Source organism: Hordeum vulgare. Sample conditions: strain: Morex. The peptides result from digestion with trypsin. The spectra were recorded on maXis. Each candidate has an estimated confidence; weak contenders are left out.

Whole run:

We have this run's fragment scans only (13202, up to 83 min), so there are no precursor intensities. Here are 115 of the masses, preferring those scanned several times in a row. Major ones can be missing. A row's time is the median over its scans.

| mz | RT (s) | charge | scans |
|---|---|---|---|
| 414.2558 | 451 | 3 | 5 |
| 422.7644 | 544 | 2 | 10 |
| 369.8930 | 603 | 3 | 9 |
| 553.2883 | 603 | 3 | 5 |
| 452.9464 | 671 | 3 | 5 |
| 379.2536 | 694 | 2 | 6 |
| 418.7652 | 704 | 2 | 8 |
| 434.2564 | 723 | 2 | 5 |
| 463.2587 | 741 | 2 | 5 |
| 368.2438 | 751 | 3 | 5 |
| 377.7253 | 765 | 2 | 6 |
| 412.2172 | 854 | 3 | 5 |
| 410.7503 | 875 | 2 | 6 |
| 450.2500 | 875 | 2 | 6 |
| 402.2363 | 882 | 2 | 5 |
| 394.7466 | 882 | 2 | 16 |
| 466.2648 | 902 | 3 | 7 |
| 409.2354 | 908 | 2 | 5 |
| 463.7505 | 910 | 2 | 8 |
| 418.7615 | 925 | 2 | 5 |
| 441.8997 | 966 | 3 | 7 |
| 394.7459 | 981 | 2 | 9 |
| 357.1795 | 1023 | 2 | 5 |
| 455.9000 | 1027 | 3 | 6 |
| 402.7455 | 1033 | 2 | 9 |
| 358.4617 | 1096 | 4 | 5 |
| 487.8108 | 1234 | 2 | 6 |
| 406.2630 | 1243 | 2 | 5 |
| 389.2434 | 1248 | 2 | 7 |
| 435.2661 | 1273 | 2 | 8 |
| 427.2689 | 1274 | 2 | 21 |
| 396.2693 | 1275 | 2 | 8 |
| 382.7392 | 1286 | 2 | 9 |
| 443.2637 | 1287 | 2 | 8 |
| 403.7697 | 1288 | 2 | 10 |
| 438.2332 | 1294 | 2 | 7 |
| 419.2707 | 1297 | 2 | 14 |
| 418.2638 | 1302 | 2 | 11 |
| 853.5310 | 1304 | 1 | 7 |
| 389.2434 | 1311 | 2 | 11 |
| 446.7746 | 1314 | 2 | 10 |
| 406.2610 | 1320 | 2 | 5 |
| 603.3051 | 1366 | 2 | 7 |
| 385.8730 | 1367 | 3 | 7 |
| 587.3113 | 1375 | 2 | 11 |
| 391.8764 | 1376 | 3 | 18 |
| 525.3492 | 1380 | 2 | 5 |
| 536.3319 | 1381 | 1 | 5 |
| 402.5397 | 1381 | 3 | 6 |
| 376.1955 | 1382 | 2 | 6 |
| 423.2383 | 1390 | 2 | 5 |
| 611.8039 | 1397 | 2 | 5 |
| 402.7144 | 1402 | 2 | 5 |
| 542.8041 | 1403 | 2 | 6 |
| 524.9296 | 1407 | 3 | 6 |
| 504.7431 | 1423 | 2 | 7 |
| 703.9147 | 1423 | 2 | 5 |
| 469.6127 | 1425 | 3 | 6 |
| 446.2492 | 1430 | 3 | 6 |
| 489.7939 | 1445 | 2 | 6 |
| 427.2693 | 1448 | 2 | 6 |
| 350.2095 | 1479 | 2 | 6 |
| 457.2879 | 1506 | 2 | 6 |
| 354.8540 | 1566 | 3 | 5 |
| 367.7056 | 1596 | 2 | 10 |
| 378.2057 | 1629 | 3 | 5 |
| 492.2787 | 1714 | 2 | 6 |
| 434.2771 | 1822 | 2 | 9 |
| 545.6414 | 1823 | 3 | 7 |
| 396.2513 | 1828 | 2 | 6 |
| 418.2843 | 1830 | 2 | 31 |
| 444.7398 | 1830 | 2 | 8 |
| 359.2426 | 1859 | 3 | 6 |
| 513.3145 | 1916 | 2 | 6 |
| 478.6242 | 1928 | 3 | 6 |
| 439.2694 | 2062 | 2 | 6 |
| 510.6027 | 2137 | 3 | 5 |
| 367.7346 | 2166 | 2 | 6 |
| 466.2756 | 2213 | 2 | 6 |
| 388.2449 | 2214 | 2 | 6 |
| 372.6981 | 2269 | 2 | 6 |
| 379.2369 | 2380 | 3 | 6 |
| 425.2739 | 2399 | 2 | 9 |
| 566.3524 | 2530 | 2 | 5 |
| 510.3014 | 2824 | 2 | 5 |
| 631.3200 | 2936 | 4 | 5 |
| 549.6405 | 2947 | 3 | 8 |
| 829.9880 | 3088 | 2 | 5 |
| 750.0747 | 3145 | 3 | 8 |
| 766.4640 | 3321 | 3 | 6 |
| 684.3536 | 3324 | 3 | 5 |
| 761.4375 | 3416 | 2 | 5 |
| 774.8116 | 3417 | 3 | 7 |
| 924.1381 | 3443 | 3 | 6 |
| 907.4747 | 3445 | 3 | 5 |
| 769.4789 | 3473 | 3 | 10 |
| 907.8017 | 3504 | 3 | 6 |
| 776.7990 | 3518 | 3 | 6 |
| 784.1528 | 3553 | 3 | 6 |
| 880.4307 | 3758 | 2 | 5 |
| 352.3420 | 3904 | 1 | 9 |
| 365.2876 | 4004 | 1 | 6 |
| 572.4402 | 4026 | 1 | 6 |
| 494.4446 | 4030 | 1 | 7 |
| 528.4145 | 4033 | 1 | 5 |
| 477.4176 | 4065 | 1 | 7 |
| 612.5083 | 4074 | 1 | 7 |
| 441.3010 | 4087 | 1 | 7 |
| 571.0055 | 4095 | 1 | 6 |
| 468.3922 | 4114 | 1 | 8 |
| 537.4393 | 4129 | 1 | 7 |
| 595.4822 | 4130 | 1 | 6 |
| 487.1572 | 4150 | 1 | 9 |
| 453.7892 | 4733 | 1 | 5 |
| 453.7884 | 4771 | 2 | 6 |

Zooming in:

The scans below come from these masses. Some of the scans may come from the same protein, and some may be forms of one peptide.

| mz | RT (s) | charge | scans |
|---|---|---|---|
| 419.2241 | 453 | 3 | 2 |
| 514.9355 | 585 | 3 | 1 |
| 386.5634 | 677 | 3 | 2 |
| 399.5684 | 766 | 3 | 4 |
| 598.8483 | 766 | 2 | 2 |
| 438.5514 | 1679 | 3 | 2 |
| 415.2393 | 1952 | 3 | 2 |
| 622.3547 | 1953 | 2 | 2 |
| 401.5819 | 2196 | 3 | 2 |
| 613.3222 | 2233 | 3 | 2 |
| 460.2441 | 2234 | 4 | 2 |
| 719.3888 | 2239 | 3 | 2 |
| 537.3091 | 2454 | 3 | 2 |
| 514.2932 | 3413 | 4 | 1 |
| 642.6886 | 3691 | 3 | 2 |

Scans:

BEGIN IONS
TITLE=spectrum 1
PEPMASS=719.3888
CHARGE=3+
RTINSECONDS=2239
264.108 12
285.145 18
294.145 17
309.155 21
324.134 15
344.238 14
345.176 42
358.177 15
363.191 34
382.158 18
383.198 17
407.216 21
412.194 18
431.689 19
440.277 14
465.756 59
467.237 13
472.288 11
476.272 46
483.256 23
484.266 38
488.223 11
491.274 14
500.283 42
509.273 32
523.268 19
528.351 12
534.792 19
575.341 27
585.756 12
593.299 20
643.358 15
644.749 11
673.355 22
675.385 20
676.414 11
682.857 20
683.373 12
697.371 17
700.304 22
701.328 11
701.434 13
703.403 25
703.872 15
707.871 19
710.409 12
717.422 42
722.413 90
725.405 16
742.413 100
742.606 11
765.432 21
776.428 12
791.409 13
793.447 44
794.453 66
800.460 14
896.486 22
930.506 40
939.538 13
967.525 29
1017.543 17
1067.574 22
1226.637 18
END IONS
Top hit: TLERLEPGATASHAFVLESK [firm]
From: Translocon-associated protein subunit beta (LOC123442740, A0A8I6XK18)
Fragment ions:
mz,ion
363.191,y3
476.272,y4
575.341,y5
722.413,y6
793.447,y7
930.506,y8
465.756,y8²⁺
1017.543,y9
509.273,y9²⁺
707.871,y14²⁺
500.283,b4
742.413,b6
896.486,b8
967.525,b9
484.266,b9²⁺
534.792,b10²⁺
1226.637,b12
791.409,b15²⁺
345.176,y3-H2O
776.428,y7-NH3
483.256,b4-NH3
673.355,b13-H2O²⁺
472.288,a4

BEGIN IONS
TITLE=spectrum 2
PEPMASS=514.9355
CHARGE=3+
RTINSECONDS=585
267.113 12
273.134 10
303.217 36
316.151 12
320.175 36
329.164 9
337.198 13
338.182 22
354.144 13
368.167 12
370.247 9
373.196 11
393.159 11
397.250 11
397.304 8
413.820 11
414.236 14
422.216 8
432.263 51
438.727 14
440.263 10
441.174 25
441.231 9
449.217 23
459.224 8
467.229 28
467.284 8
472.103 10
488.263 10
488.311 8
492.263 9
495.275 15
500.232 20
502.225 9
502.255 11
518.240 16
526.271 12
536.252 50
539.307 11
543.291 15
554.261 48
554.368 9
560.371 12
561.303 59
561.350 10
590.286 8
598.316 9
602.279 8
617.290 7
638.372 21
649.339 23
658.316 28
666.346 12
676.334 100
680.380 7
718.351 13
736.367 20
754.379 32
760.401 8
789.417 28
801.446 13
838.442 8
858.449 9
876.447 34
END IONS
Top hit: ISHESISLDEEKR [firm]
From: Proton pump-interactor 1 (LOC123452692, A0A8I6YG90)
Fragment ions:
mz,ion
303.217,y2
432.263,y3
561.303,y4
676.334,y5
789.417,y6
876.447,y7
438.727,y7²⁺
495.275,y8²⁺
338.182,b3
467.229,b4
554.261,b5
754.379,b7
543.291,y4-H2O
658.316,y5-H2O
858.449,y7-H2O
320.175,b3-H2O
449.217,b4-H2O
536.252,b5-H2O
649.339,b6-H2O
736.367,b7-H2O
267.113,int(HE)
316.151,int(SLD)
354.144,int(SHE)
441.174,int(SHES)

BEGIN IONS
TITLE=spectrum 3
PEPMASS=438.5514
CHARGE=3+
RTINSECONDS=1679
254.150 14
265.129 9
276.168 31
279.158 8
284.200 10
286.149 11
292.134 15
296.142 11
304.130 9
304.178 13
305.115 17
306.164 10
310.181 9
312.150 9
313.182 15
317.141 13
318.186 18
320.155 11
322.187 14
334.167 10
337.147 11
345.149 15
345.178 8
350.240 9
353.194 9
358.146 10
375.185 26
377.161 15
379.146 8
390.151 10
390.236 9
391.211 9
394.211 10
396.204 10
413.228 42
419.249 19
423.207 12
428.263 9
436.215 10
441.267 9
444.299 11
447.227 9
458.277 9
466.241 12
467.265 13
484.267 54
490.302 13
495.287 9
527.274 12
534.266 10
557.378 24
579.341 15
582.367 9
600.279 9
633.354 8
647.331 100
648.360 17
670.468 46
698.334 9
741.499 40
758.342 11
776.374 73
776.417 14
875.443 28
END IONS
Top hit: GYAFVEYAHTR [firm]
From: RRM domain-containing protein (LOC123434007, A0A8I6WCL2)
Fragment ions:
mz,ion
276.168,y2
413.228,y3
484.267,y4
647.331,y5
776.374,y6
875.443,y7
292.134,b3
396.204,y3-NH3
318.186,int(AFV)
447.227,int(AFVE)

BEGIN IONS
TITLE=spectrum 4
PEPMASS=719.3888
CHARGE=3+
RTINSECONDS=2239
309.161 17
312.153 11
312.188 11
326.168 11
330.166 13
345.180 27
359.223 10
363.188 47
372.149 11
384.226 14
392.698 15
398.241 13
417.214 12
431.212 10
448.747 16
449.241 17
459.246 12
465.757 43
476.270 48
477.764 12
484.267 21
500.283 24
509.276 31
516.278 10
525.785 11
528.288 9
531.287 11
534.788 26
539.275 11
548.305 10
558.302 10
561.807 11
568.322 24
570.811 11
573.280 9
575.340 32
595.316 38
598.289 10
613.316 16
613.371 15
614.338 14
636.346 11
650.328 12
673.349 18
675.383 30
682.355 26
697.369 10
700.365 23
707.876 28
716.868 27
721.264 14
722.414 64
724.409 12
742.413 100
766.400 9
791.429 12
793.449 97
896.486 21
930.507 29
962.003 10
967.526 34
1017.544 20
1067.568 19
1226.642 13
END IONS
Same precursor as scan 1 and at about the same time. Recurring here: scan 1's y5, y6, y7, y8, y8²⁺, y9, y9²⁺ and y14²⁺.
Top hit: TLERLEPGATASHAFVLESK [firm]
From: Translocon-associated protein subunit beta (LOC123442740, A0A8I6XK18)
Fragment ions:
mz,ion
363.188,y3
476.270,y4
575.340,y5
722.414,y6
793.449,y7
930.507,y8
465.757,y8²⁺
1017.544,y9
509.276,y9²⁺
595.316,y11²⁺
707.876,y14²⁺
500.283,b4
613.371,b5
742.413,b6
896.486,b8
448.747,b8²⁺
967.526,b9
484.267,b9²⁺
534.788,b10²⁺
1226.642,b12
682.355,b13²⁺
962.003,b18²⁺
345.180,y3-H2O
459.246,y4-NH3
326.168,b3-H2O
724.409,b6-H2O
525.785,b10-H2O²⁺
673.349,b13-H2O²⁺
330.166,int(LES)

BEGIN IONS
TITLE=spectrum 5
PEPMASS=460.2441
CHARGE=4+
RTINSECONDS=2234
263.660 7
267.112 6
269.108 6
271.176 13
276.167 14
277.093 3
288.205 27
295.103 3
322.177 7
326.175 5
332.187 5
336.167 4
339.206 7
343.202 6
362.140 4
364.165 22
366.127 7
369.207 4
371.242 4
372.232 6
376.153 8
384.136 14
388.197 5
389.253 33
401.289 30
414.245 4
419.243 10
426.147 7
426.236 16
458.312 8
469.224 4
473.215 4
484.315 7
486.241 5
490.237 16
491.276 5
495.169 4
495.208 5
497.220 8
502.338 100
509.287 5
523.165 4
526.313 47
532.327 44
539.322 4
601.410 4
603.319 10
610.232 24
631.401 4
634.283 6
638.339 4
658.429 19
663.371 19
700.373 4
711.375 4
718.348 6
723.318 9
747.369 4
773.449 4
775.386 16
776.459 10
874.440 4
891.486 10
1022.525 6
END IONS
Top hit: ELPIPEHMDIHHLTR [firm]
From: ABC transporter domain-containing protein (LOC123410911, A0A8I6YFF4)
Fragment ions:
mz,ion
276.167,y2
389.253,y3
526.313,y4
263.660,y4²⁺
663.371,y5
332.187,y5²⁺
776.459,y6
891.486,y7
1022.525,y8
371.242,y3-H2O
509.287,y4-NH3
322.177,b3-H2O
364.165,int(PEH)
384.136,int(HMD)
495.208,int(PEHM)
497.220,int(HMDI)
610.232,int(PEHMD)
723.318,int(PEHMDI)

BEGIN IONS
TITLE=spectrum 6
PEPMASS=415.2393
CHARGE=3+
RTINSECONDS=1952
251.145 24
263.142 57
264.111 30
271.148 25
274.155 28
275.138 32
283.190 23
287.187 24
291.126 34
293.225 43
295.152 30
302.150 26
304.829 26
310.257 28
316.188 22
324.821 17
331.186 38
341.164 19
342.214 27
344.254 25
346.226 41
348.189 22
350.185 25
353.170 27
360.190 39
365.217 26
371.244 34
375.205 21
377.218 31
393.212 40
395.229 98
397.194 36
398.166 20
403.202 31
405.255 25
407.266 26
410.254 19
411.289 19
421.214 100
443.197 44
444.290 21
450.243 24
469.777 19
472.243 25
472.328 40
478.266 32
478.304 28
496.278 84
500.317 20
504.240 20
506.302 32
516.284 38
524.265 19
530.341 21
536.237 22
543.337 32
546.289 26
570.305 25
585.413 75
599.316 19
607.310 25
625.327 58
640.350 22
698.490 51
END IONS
Top hit: IKYTIETFTK [firm]
From: Mitochondrial ATP synthase (LOC123401843, A0A8I7BGF7)
Fragment ions:
mz,ion
395.229,y3
496.278,y4
625.327,y5
405.255,b3
506.302,b4
377.218,y3-H2O
478.266,y4-H2O
607.310,y5-H2O
478.304,a4

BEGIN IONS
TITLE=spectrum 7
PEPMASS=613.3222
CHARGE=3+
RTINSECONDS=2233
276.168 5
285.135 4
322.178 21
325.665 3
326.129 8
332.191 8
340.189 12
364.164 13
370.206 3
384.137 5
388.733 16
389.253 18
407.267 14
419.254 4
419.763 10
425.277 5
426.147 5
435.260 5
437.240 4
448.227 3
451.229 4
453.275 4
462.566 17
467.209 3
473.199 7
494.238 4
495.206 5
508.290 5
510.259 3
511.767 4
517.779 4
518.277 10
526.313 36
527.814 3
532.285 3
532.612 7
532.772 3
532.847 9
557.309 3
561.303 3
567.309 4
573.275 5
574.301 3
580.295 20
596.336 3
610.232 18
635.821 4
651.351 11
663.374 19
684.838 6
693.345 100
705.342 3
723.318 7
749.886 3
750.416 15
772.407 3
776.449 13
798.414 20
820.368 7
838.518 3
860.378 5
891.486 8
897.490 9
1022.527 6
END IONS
The same neutral mass as scan 5, at another charge and at about the same time. The peaks in common include that scan's y2, y3, y4, y5, y5²⁺, y7 and y8.
Top hit: ELPIPEHMDIHHLTR [firm]
From: ABC transporter domain-containing protein (LOC123410911, A0A8I6YFF4)
Fragment ions:
mz,ion
276.168,y2
389.253,y3
526.313,y4
663.374,y5
332.191,y5²⁺
388.733,y6²⁺
891.486,y7
1022.527,y8
511.767,y8²⁺
580.295,y9²⁺
693.345,y11²⁺
749.886,y12²⁺
798.414,y13²⁺
532.612,y13³⁺
340.189,b3
453.275,b4
437.240,y7-H2O²⁺
684.838,y11-NH3²⁺
322.178,b3-H2O
435.260,b4-H2O
425.277,a4
364.164,int(PEH)
384.137,int(HMD)
495.206,int(PEHM)
574.301,int(PIPEH)
610.232,int(PEHMD)
705.342,int(PIPEHM)
723.318,int(PEHMDI)

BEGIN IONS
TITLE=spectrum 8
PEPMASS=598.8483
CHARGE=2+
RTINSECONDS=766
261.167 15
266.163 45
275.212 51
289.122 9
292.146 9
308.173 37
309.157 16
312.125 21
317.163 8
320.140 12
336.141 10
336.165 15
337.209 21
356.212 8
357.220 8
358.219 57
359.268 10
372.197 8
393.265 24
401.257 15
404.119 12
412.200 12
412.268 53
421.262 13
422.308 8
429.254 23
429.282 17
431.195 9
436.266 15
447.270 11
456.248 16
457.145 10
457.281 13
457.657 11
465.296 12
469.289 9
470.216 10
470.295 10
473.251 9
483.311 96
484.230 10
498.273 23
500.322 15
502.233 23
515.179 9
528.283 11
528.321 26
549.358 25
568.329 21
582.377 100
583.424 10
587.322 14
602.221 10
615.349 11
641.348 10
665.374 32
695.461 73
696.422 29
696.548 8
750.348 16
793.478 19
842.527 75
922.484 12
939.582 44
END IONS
Top hit: ADAPFLVAHKK [firm]
From: Translocon-associated protein subunit beta (LOC123442740, A0A8I6XK18)
Fragment ions:
mz,ion
275.212,y2
412.268,y3
483.311,y4
582.377,y5
695.461,y6
842.527,y7
939.582,y8
470.295,y8²⁺
502.233,b5
922.484,b9
465.296,y4-H2O
308.173,int(VAH)
421.262,int(LVAH)
429.254,int(APFL)
431.195,int(DAPF)
457.281,int(PFLV)
528.321,int(PFLVA)

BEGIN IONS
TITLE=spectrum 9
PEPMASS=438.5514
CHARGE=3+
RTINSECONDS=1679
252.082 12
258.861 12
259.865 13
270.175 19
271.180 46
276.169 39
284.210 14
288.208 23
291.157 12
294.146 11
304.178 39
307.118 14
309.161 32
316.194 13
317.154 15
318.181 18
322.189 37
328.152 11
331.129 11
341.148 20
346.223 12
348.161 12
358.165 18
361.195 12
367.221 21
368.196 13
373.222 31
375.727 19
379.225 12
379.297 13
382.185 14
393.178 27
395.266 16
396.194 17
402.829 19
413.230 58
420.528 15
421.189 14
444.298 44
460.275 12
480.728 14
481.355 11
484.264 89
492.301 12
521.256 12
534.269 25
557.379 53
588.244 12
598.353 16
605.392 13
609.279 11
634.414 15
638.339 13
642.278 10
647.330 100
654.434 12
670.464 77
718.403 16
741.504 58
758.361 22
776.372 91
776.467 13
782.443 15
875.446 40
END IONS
The same precursor as scan 3 and at about the same time. The peaks in common include that scan's y2, y3, y4, y5, y6 and y7.
Top hit: GYAFVEYAHTR [firm]
From: RRM domain-containing protein (LOC123434007, A0A8I6WCL2)
Fragment ions:
mz,ion
276.169,y2
413.230,y3
484.264,y4
647.330,y5
776.372,y6
875.446,y7
396.194,y3-NH3
758.361,y6-H2O
421.189,b4-H2O
318.181,int(AFV)

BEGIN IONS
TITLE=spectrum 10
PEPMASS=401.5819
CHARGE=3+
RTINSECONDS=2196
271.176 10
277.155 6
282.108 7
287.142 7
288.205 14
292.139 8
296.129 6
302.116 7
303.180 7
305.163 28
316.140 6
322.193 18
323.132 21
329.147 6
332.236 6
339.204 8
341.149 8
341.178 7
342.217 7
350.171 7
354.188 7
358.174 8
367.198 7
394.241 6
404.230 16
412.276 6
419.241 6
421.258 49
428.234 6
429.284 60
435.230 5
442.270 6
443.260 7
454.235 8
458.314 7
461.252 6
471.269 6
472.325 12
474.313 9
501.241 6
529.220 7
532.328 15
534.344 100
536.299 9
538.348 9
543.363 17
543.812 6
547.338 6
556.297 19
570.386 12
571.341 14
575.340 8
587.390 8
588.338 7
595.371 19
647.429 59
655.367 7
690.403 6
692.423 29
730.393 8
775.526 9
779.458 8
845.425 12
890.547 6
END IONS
Top hit: VVNDKILVFR [firm]
From: ABC transporter domain-containing protein (LOC123410911, A0A8I6YFF4)
Fragment ions:
mz,ion
322.193,y2
421.258,y3
534.344,y4
647.429,y5
775.526,y6
890.547,y7
305.163,y2-NH3
404.230,y3-NH3
329.147,int(VND)
358.174,int(NDK)

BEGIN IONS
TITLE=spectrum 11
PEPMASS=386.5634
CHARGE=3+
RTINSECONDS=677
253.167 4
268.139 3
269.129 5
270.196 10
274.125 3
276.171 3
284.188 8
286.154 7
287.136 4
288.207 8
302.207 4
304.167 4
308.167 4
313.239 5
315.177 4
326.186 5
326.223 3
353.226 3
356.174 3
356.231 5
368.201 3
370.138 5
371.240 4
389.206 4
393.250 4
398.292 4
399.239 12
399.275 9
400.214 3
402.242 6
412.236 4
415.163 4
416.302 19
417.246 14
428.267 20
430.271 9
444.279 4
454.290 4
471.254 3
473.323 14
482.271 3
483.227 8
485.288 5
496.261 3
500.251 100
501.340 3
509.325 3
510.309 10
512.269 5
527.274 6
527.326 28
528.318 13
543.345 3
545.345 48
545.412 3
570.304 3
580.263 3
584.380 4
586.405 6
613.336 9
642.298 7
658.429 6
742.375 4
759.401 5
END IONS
Top hit: ASRANLRELK [speculative]
From: Ubiquitin-like domain-containing protein (LOC123452173, A0A287SBD1), if the peptide is right
Fragment ions:
mz,ion
545.345,y4
658.429,y5
315.177,b3
500.251,b5
613.336,b6
527.326,y4-H2O
528.318,y4-NH3
368.201,b4-H2O
483.227,b5-NH3

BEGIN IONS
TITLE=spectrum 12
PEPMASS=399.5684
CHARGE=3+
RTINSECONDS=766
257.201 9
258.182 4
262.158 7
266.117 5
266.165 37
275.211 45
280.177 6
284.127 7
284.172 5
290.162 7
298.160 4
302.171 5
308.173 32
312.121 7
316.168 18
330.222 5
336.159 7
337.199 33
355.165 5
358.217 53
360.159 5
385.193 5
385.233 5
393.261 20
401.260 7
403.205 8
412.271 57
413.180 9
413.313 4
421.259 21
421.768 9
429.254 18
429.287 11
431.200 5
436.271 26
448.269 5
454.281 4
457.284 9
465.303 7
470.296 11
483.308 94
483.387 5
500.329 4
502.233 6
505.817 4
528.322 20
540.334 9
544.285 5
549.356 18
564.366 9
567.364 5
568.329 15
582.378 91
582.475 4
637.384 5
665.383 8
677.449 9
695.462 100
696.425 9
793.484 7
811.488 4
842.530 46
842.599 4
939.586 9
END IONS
The same neutral mass as scan 8, at another charge and at about the same time. The peaks in common include that scan's y2, y3, y4, y5, y6, y7, y8 and y8²⁺.
Top hit: ADAPFLVAHKK [firm]
From: Translocon-associated protein subunit beta (LOC123442740, A0A8I6XK18)
Fragment ions:
mz,ion
275.211,y2
412.271,y3
483.308,y4
582.378,y5
695.462,y6
842.530,y7
421.768,y7²⁺
939.586,y8
470.296,y8²⁺
505.817,y9²⁺
355.165,b4
502.233,b5
257.201,y2-H2O
258.182,y2-NH3
266.165,int(HK)
284.127,int(DAP)
308.173,int(VAH)
316.168,int(APF)
337.199,int(AHK)
358.217,int(PFL)
421.259,int(LVAH)
429.254,int(APFL)
431.200,int(DAPF)
436.271,int(VAHK)
457.284,int(PFLV)
528.322,int(PFLVA)
665.383,int(PFLVAH)

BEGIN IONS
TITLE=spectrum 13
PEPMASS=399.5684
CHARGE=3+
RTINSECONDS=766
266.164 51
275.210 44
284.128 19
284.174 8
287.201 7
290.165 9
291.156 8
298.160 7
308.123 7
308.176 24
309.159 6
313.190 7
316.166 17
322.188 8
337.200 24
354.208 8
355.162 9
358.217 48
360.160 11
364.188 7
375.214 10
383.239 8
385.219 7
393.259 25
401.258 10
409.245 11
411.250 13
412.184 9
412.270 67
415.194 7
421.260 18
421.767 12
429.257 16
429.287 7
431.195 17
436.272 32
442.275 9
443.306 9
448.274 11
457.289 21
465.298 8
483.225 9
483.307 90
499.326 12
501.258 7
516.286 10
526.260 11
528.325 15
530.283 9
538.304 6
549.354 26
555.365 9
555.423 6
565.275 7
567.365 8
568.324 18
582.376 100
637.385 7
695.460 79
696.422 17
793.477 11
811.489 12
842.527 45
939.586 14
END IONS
The same precursor as scan 12 and at about the same time. The peaks in common include scan 12's y2, y3, y4, y5, y6, y7, y7²⁺ and y8.
Top hit: ADAPFLVAHKK [firm]
From: Translocon-associated protein subunit beta (LOC123442740, A0A8I6XK18)
Fragment ions:
mz,ion
275.210,y2
412.270,y3
483.307,y4
582.376,y5
695.460,y6
842.527,y7
421.767,y7²⁺
939.586,y8
355.162,b4
465.298,y4-H2O
284.128,int(DAP)
316.166,int(APF)
337.200,int(AHK)
358.217,int(PFL)
421.260,int(LVAH)
431.195,int(DAPF)
436.272,int(VAHK)

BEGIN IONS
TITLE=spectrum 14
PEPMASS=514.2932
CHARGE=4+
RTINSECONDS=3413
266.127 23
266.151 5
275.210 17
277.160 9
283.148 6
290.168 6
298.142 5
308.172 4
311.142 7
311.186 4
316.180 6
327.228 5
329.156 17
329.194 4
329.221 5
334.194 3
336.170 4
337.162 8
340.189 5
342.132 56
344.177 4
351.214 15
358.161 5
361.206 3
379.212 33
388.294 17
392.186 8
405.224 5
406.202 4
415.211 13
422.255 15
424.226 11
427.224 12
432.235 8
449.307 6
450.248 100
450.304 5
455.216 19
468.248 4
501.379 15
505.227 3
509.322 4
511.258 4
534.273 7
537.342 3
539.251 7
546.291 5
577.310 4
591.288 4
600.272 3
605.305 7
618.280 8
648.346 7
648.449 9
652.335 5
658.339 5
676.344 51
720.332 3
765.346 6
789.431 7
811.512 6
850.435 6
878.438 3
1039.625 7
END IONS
Top hit: AHGLAPEIPEDLYFLIKK [firm]
From: Predicted protein (F2CVF1)
Fragment ions:
mz,ion
275.210,y2
388.294,y3
501.379,y4
648.449,y5
811.512,y6
1039.625,y8
266.127,b3
379.212,b4
450.248,b5
676.344,b7
789.431,b8
432.235,b5-H2O
658.339,b7-H2O
351.214,a4
422.255,a5
648.346,a7
283.148,int(YF-CO)
298.142,int(APE)
308.172,int(HGL)
311.142,int(YF)
340.189,int(PEI)
342.132,int(PED)
358.161,int(EDL)
392.186,int(DLY)
424.226,int(LYF)
455.216,int(IPED)
539.251,int(DLYF)
618.280,int(PEDLY)
765.346,int(PEDLYF)

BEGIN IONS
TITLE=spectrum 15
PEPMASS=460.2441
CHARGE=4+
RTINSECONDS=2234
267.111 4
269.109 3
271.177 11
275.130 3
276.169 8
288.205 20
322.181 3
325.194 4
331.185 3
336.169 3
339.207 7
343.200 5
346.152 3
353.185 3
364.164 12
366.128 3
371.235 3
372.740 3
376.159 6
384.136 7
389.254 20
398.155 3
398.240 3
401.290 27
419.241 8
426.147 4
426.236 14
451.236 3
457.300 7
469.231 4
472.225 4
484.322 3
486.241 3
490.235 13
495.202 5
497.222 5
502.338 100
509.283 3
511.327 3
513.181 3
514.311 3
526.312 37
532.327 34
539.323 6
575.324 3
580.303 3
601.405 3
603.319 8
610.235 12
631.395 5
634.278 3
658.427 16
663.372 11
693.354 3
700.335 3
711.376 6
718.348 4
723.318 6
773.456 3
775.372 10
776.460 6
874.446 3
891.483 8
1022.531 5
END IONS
The same precursor as scan 5 and at about the same time. The peaks in common include that scan's y2, y3, y4, y5, y6, y7 and y8.
Top hit: ELPIPEHMDIHHLTR [firm]
From: ABC transporter domain-containing protein (LOC123410911, A0A8I6YFF4)
Fragment ions:
mz,ion
276.169,y2
389.254,y3
526.312,y4
663.372,y5
776.460,y6
891.483,y7
1022.531,y8
580.303,y9²⁺
693.354,y11²⁺
371.235,y3-H2O
509.283,y4-NH3
874.446,y7-NH3
322.181,b3-H2O
532.327,b5-H2O
346.152,int(PEH-H2O)
364.164,int(PEH)
384.136,int(HMD)
398.155,int(EHM)
497.222,int(HMDI)
513.181,int(EHMD)
610.235,int(PEHMD)
723.318,int(PEHMDI)

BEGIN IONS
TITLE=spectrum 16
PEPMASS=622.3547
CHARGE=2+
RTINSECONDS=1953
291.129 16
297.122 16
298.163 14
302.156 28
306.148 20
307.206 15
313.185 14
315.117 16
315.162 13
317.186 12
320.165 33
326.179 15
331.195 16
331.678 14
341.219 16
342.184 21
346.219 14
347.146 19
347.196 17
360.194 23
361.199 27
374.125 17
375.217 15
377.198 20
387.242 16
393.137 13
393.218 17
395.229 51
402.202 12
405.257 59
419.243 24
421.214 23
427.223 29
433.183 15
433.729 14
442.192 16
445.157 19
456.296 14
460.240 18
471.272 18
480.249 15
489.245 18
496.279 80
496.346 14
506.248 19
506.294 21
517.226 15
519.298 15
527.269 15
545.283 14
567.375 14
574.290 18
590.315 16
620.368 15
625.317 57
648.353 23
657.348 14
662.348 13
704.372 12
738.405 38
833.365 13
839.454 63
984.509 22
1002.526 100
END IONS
Same neutral mass as scan 6, at another charge and at about the same time. Recurring here: scan 6's b3, b4, y3, y4 and y5.
Top hit: IKYTIETFTK [firm]
From: Mitochondrial ATP synthase (LOC123401843, A0A8I7BGF7)
Fragment ions:
mz,ion
395.229,y3
496.279,y4
625.317,y5
738.405,y6
839.454,y7
1002.526,y8
405.257,b3
506.294,b4
361.199,y6-NH3²⁺
984.509,y8-H2O
387.242,b3-H2O
393.218,int(KYT)

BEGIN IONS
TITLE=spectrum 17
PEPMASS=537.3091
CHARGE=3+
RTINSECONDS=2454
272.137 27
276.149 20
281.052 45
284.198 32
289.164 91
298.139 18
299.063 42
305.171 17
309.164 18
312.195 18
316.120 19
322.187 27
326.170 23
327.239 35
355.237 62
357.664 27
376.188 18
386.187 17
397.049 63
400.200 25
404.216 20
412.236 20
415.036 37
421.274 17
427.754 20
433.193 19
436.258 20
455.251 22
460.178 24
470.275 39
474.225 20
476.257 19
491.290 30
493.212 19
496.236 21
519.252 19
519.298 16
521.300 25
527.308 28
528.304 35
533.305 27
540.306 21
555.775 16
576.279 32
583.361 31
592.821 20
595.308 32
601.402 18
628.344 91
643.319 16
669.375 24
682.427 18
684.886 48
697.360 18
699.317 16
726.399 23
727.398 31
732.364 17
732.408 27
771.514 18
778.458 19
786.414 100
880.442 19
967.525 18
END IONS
Top hit: AAVLAELRPLSAENR [firm]
From: Proton pump-interactor 1 (LOC123452692, A0A8I6YG90)
Fragment ions:
mz,ion
289.164,y2
576.279,y5
786.414,y7
528.304,y9²⁺
592.821,y10²⁺
628.344,y11²⁺
684.886,y12²⁺
355.237,b4
272.137,y2-NH3
400.200,y3-H2O
519.298,y9-H2O²⁺
327.239,a4
284.198,int(AVL)
470.275,int(AELR)

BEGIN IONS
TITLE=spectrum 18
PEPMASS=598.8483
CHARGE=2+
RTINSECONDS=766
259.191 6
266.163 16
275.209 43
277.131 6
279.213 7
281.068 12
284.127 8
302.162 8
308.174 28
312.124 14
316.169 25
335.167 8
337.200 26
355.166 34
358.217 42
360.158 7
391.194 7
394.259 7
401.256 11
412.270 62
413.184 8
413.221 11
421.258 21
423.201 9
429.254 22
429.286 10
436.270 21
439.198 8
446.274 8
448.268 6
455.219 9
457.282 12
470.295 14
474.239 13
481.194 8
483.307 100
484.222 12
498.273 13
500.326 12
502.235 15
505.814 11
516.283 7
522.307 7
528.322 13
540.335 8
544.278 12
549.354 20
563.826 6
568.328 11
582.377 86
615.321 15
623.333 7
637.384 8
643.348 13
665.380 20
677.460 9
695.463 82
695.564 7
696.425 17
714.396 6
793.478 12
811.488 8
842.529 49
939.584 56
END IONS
The same precursor as scan 8 and at about the same time. The peaks in common include that scan's y2, y3, y4, y5, y6, y7, y8 and y8²⁺.
Top hit: ADAPFLVAHKK [firm]
From: Translocon-associated protein subunit beta (LOC123442740, A0A8I6XK18)
Fragment ions:
mz,ion
275.209,y2
412.270,y3
483.307,y4
582.377,y5
695.463,y6
842.529,y7
939.584,y8
470.295,y8²⁺
505.814,y9²⁺
355.166,b4
502.235,b5
615.321,b6
714.396,b7
394.259,y3-H2O
484.222,b5-H2O
474.239,a5
266.163,int(HK)
284.127,int(DAP)
308.174,int(VAH)
316.169,int(APF)
337.200,int(AHK)
358.217,int(PFL)
421.258,int(LVAH)
429.254,int(APFL)
436.270,int(VAHK)
457.282,int(PFLV)
528.322,int(PFLVA)
665.380,int(PFLVAH)

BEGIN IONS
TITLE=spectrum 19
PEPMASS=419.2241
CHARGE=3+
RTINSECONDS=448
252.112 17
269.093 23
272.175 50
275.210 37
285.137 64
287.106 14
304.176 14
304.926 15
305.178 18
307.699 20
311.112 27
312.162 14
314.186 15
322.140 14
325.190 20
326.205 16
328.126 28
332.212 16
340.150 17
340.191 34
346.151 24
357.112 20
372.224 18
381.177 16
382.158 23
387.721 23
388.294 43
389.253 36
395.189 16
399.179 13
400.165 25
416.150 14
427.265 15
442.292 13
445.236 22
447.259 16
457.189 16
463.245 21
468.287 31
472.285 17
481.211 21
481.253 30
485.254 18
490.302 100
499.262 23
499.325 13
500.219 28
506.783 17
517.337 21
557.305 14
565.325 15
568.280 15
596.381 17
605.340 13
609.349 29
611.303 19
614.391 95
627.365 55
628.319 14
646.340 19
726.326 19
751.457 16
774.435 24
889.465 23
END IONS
Top hit: NEFNHPELKK [firm]
From: Eukaryotic translation initiation factor 3 subunit K (LOC123449627, F2EJQ4)
Fragment ions:
mz,ion
275.210,y2
388.294,y3
517.337,y4
614.391,y5
307.699,y5²⁺
751.457,y6
506.783,y8²⁺
499.325,y4-H2O
596.381,y5-H2O

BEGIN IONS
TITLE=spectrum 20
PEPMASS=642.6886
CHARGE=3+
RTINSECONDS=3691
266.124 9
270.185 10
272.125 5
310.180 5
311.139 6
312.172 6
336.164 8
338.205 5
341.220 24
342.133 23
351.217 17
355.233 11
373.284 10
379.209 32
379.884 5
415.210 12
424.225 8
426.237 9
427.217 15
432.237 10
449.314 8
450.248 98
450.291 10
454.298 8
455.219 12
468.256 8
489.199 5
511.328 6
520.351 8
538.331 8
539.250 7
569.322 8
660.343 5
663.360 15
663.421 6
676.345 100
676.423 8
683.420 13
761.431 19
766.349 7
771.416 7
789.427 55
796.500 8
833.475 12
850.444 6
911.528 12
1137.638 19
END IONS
Compared with scan 14, the neutral mass is about 128.10 Da lighter. Shared peaks include scan 14's b3, b4, b5, b7 and b8. Shifted by that mass: scan 14's y4 to 373.284 (y3 here), y5 to 520.351 (y4 here), y6 to 683.420 (y5 here), y8 to 911.528 (y7 here).
Top hit: AHGLAPEIPEDLYFLIK [firm]
From: Predicted protein (F2CVF1)
Fragment ions:
mz,ion
373.284,y3
520.351,y4
683.420,y5
796.500,y6
911.528,y7
1137.638,y9
569.322,y9²⁺
266.124,b3
379.209,b4
450.248,b5
676.345,b7
789.427,b8
432.237,b5-H2O
771.416,b8-H2O
351.217,a4
761.431,a8
311.139,int(YF)
342.133,int(PED)
424.225,int(LYF)
455.219,int(IPED)
539.250,int(DLYF)

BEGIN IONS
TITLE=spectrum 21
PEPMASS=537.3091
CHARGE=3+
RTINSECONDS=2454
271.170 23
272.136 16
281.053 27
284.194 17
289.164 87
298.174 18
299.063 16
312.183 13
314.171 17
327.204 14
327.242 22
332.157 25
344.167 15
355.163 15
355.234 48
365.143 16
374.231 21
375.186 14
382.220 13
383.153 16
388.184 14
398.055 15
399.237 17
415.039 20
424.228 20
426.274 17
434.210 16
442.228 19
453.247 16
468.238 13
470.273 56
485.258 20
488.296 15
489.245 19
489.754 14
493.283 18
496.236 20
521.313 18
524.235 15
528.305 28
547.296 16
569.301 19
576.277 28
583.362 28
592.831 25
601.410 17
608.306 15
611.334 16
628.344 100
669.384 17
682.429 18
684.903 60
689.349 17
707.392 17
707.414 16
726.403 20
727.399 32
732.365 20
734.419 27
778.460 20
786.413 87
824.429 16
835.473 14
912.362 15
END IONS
Same precursor as scan 17 and at about the same time. Shared peaks include scan 17's b4, y2, y5, y7, y9²⁺, y10²⁺ and y11²⁺.
Top hit: AAVLAELRPLSAENR [firm]
From: Proton pump-interactor 1 (LOC123452692, A0A8I6YG90)
Fragment ions:
mz,ion
289.164,y2
489.245,y4
576.277,y5
786.413,y7
528.305,y9²⁺
592.831,y10²⁺
628.344,y11²⁺
734.419,y13²⁺
355.234,b4
426.274,b5
272.136,y2-NH3
327.242,a4
314.171,int(LAE)
399.237,int(ELR)
470.273,int(AELR)

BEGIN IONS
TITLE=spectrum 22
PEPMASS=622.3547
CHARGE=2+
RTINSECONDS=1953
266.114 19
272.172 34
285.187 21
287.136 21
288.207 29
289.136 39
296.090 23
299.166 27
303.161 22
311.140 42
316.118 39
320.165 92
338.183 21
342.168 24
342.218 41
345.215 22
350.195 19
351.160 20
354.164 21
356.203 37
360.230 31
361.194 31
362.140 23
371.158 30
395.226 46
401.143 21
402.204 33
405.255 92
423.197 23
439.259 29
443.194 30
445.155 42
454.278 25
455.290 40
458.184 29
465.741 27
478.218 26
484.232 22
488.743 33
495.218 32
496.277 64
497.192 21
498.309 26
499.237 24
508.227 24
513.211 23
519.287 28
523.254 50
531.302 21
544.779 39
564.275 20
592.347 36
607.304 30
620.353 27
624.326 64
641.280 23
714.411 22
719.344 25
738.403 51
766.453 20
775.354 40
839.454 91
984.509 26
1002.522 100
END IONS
The same precursor as scan 16 and at about the same time. Shared peaks include scan 16's b3, y3, y4, y6, y7 and y8.
Top hit: IKYTIETFTK [firm]
From: Mitochondrial ATP synthase (LOC123401843, A0A8I7BGF7)
Fragment ions:
mz,ion
395.226,y3
496.277,y4
738.403,y6
839.454,y7
1002.522,y8
405.255,b3
607.304,y5-H2O
361.194,y6-NH3²⁺
984.509,y8-H2O

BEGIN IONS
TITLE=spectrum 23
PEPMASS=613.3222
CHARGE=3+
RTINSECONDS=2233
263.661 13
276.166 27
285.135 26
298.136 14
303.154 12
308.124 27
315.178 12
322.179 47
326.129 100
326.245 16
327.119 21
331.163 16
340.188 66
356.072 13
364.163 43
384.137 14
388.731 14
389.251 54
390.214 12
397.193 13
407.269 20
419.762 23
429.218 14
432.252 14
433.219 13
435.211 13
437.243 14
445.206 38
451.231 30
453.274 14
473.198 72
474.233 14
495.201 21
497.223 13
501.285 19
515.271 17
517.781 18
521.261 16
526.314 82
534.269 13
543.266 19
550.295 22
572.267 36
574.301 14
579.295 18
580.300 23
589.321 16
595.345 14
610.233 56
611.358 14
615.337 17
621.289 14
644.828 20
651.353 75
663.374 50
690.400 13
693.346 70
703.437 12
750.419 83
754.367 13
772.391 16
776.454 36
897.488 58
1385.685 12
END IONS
Same precursor as scan 7 and at about the same time. The peaks in common include scan 7's b4, y2, y3, y4, y5, y6²⁺, y9²⁺ and y11²⁺.
Top hit: ELPIPEHMDIHHLTR [firm]
From: ABC transporter domain-containing protein (LOC123410911, A0A8I6YFF4)
Fragment ions:
mz,ion
276.166,y2
389.251,y3
526.314,y4
263.661,y4²⁺
663.374,y5
776.454,y6
388.731,y6²⁺
580.300,y9²⁺
644.828,y10²⁺
1385.685,y11
693.346,y11²⁺
340.188,b3
453.274,b4
474.233,b8²⁺
437.243,y7-H2O²⁺
322.179,b3-H2O
579.295,b10-H2O²⁺
364.163,int(PEH)
384.137,int(HMD)
497.223,int(HMDI)
574.301,int(PIPEH)
610.233,int(PEHMD)

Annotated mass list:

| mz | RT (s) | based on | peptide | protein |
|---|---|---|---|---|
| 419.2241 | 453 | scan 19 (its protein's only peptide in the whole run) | NEFNHPELKK | Eukaryotic translation initiation factor 3 subunit K (F2EJQ4) (rests on one peptide) |
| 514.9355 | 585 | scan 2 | ISHESISLDEEKR | Proton pump-interactor 1 (A0A8I6YG90) |
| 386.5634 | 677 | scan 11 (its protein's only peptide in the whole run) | ASRANLRELK (only a guess) | Ubiquitin-like domain-containing protein (A0A287SBD1), if the peptide is right (rests on one peptide) |
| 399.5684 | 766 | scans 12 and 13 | ADAPFLVAHKK | Translocon-associated protein subunit beta (A0A8I6XK18) |
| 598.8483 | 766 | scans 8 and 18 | ADAPFLVAHKK | Translocon-associated protein subunit beta (A0A8I6XK18) |
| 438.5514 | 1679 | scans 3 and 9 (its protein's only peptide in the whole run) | GYAFVEYAHTR | RRM domain-containing protein (A0A8I6WCL2) (rests on one peptide) |
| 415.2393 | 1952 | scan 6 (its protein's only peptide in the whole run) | IKYTIETFTK | Mitochondrial ATP synthase (A0A8I7BGF7) (rests on one peptide) |
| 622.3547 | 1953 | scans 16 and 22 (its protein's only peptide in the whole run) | IKYTIETFTK | Mitochondrial ATP synthase (A0A8I7BGF7) (rests on one peptide) |
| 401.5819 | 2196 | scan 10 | VVNDKILVFR | ABC transporter domain-containing protein (A0A8I6YFF4) |
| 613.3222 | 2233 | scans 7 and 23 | ELPIPEHMDIHHLTR | ABC transporter domain-containing protein (A0A8I6YFF4) |
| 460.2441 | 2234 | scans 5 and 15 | ELPIPEHMDIHHLTR | ABC transporter domain-containing protein (A0A8I6YFF4) |
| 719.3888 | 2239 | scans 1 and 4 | TLERLEPGATASHAFVLESK | Translocon-associated protein subunit beta (A0A8I6XK18) |
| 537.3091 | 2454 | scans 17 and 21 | AAVLAELRPLSAENR | Proton pump-interactor 1 (A0A8I6YG90) |
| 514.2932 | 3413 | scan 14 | AHGLAPEIPEDLYFLIKK | Predicted protein (F2CVF1) |
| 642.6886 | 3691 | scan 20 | AHGLAPEIPEDLYFLIK | Predicted protein (F2CVF1) |

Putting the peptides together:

- Scans 1, 4, 8, 12, 13 and 18: 2 peptides of Translocon-associated protein subunit beta (LOC123442740, A0A8I6XK18). These scans cover residues 24-34 and 86-105 of its 193 residues.
- Scans 2, 17 and 21: 2 peptides of Proton pump-interactor 1 (LOC123452692, A0A8I6YG90). These scans cover residues 125-139 and 194-206 of its 622 residues.
- Scans 5, 7, 10, 15 and 23: 2 peptides of ABC transporter domain-containing protein (LOC123410911, A0A8I6YFF4). These scans cover residues 117-131 and 358-367 of its 592 residues.
- Scans 14 and 20: 2 peptides of Predicted protein (F2CVF1). These scans cover residues 77-94 of its 151 residues.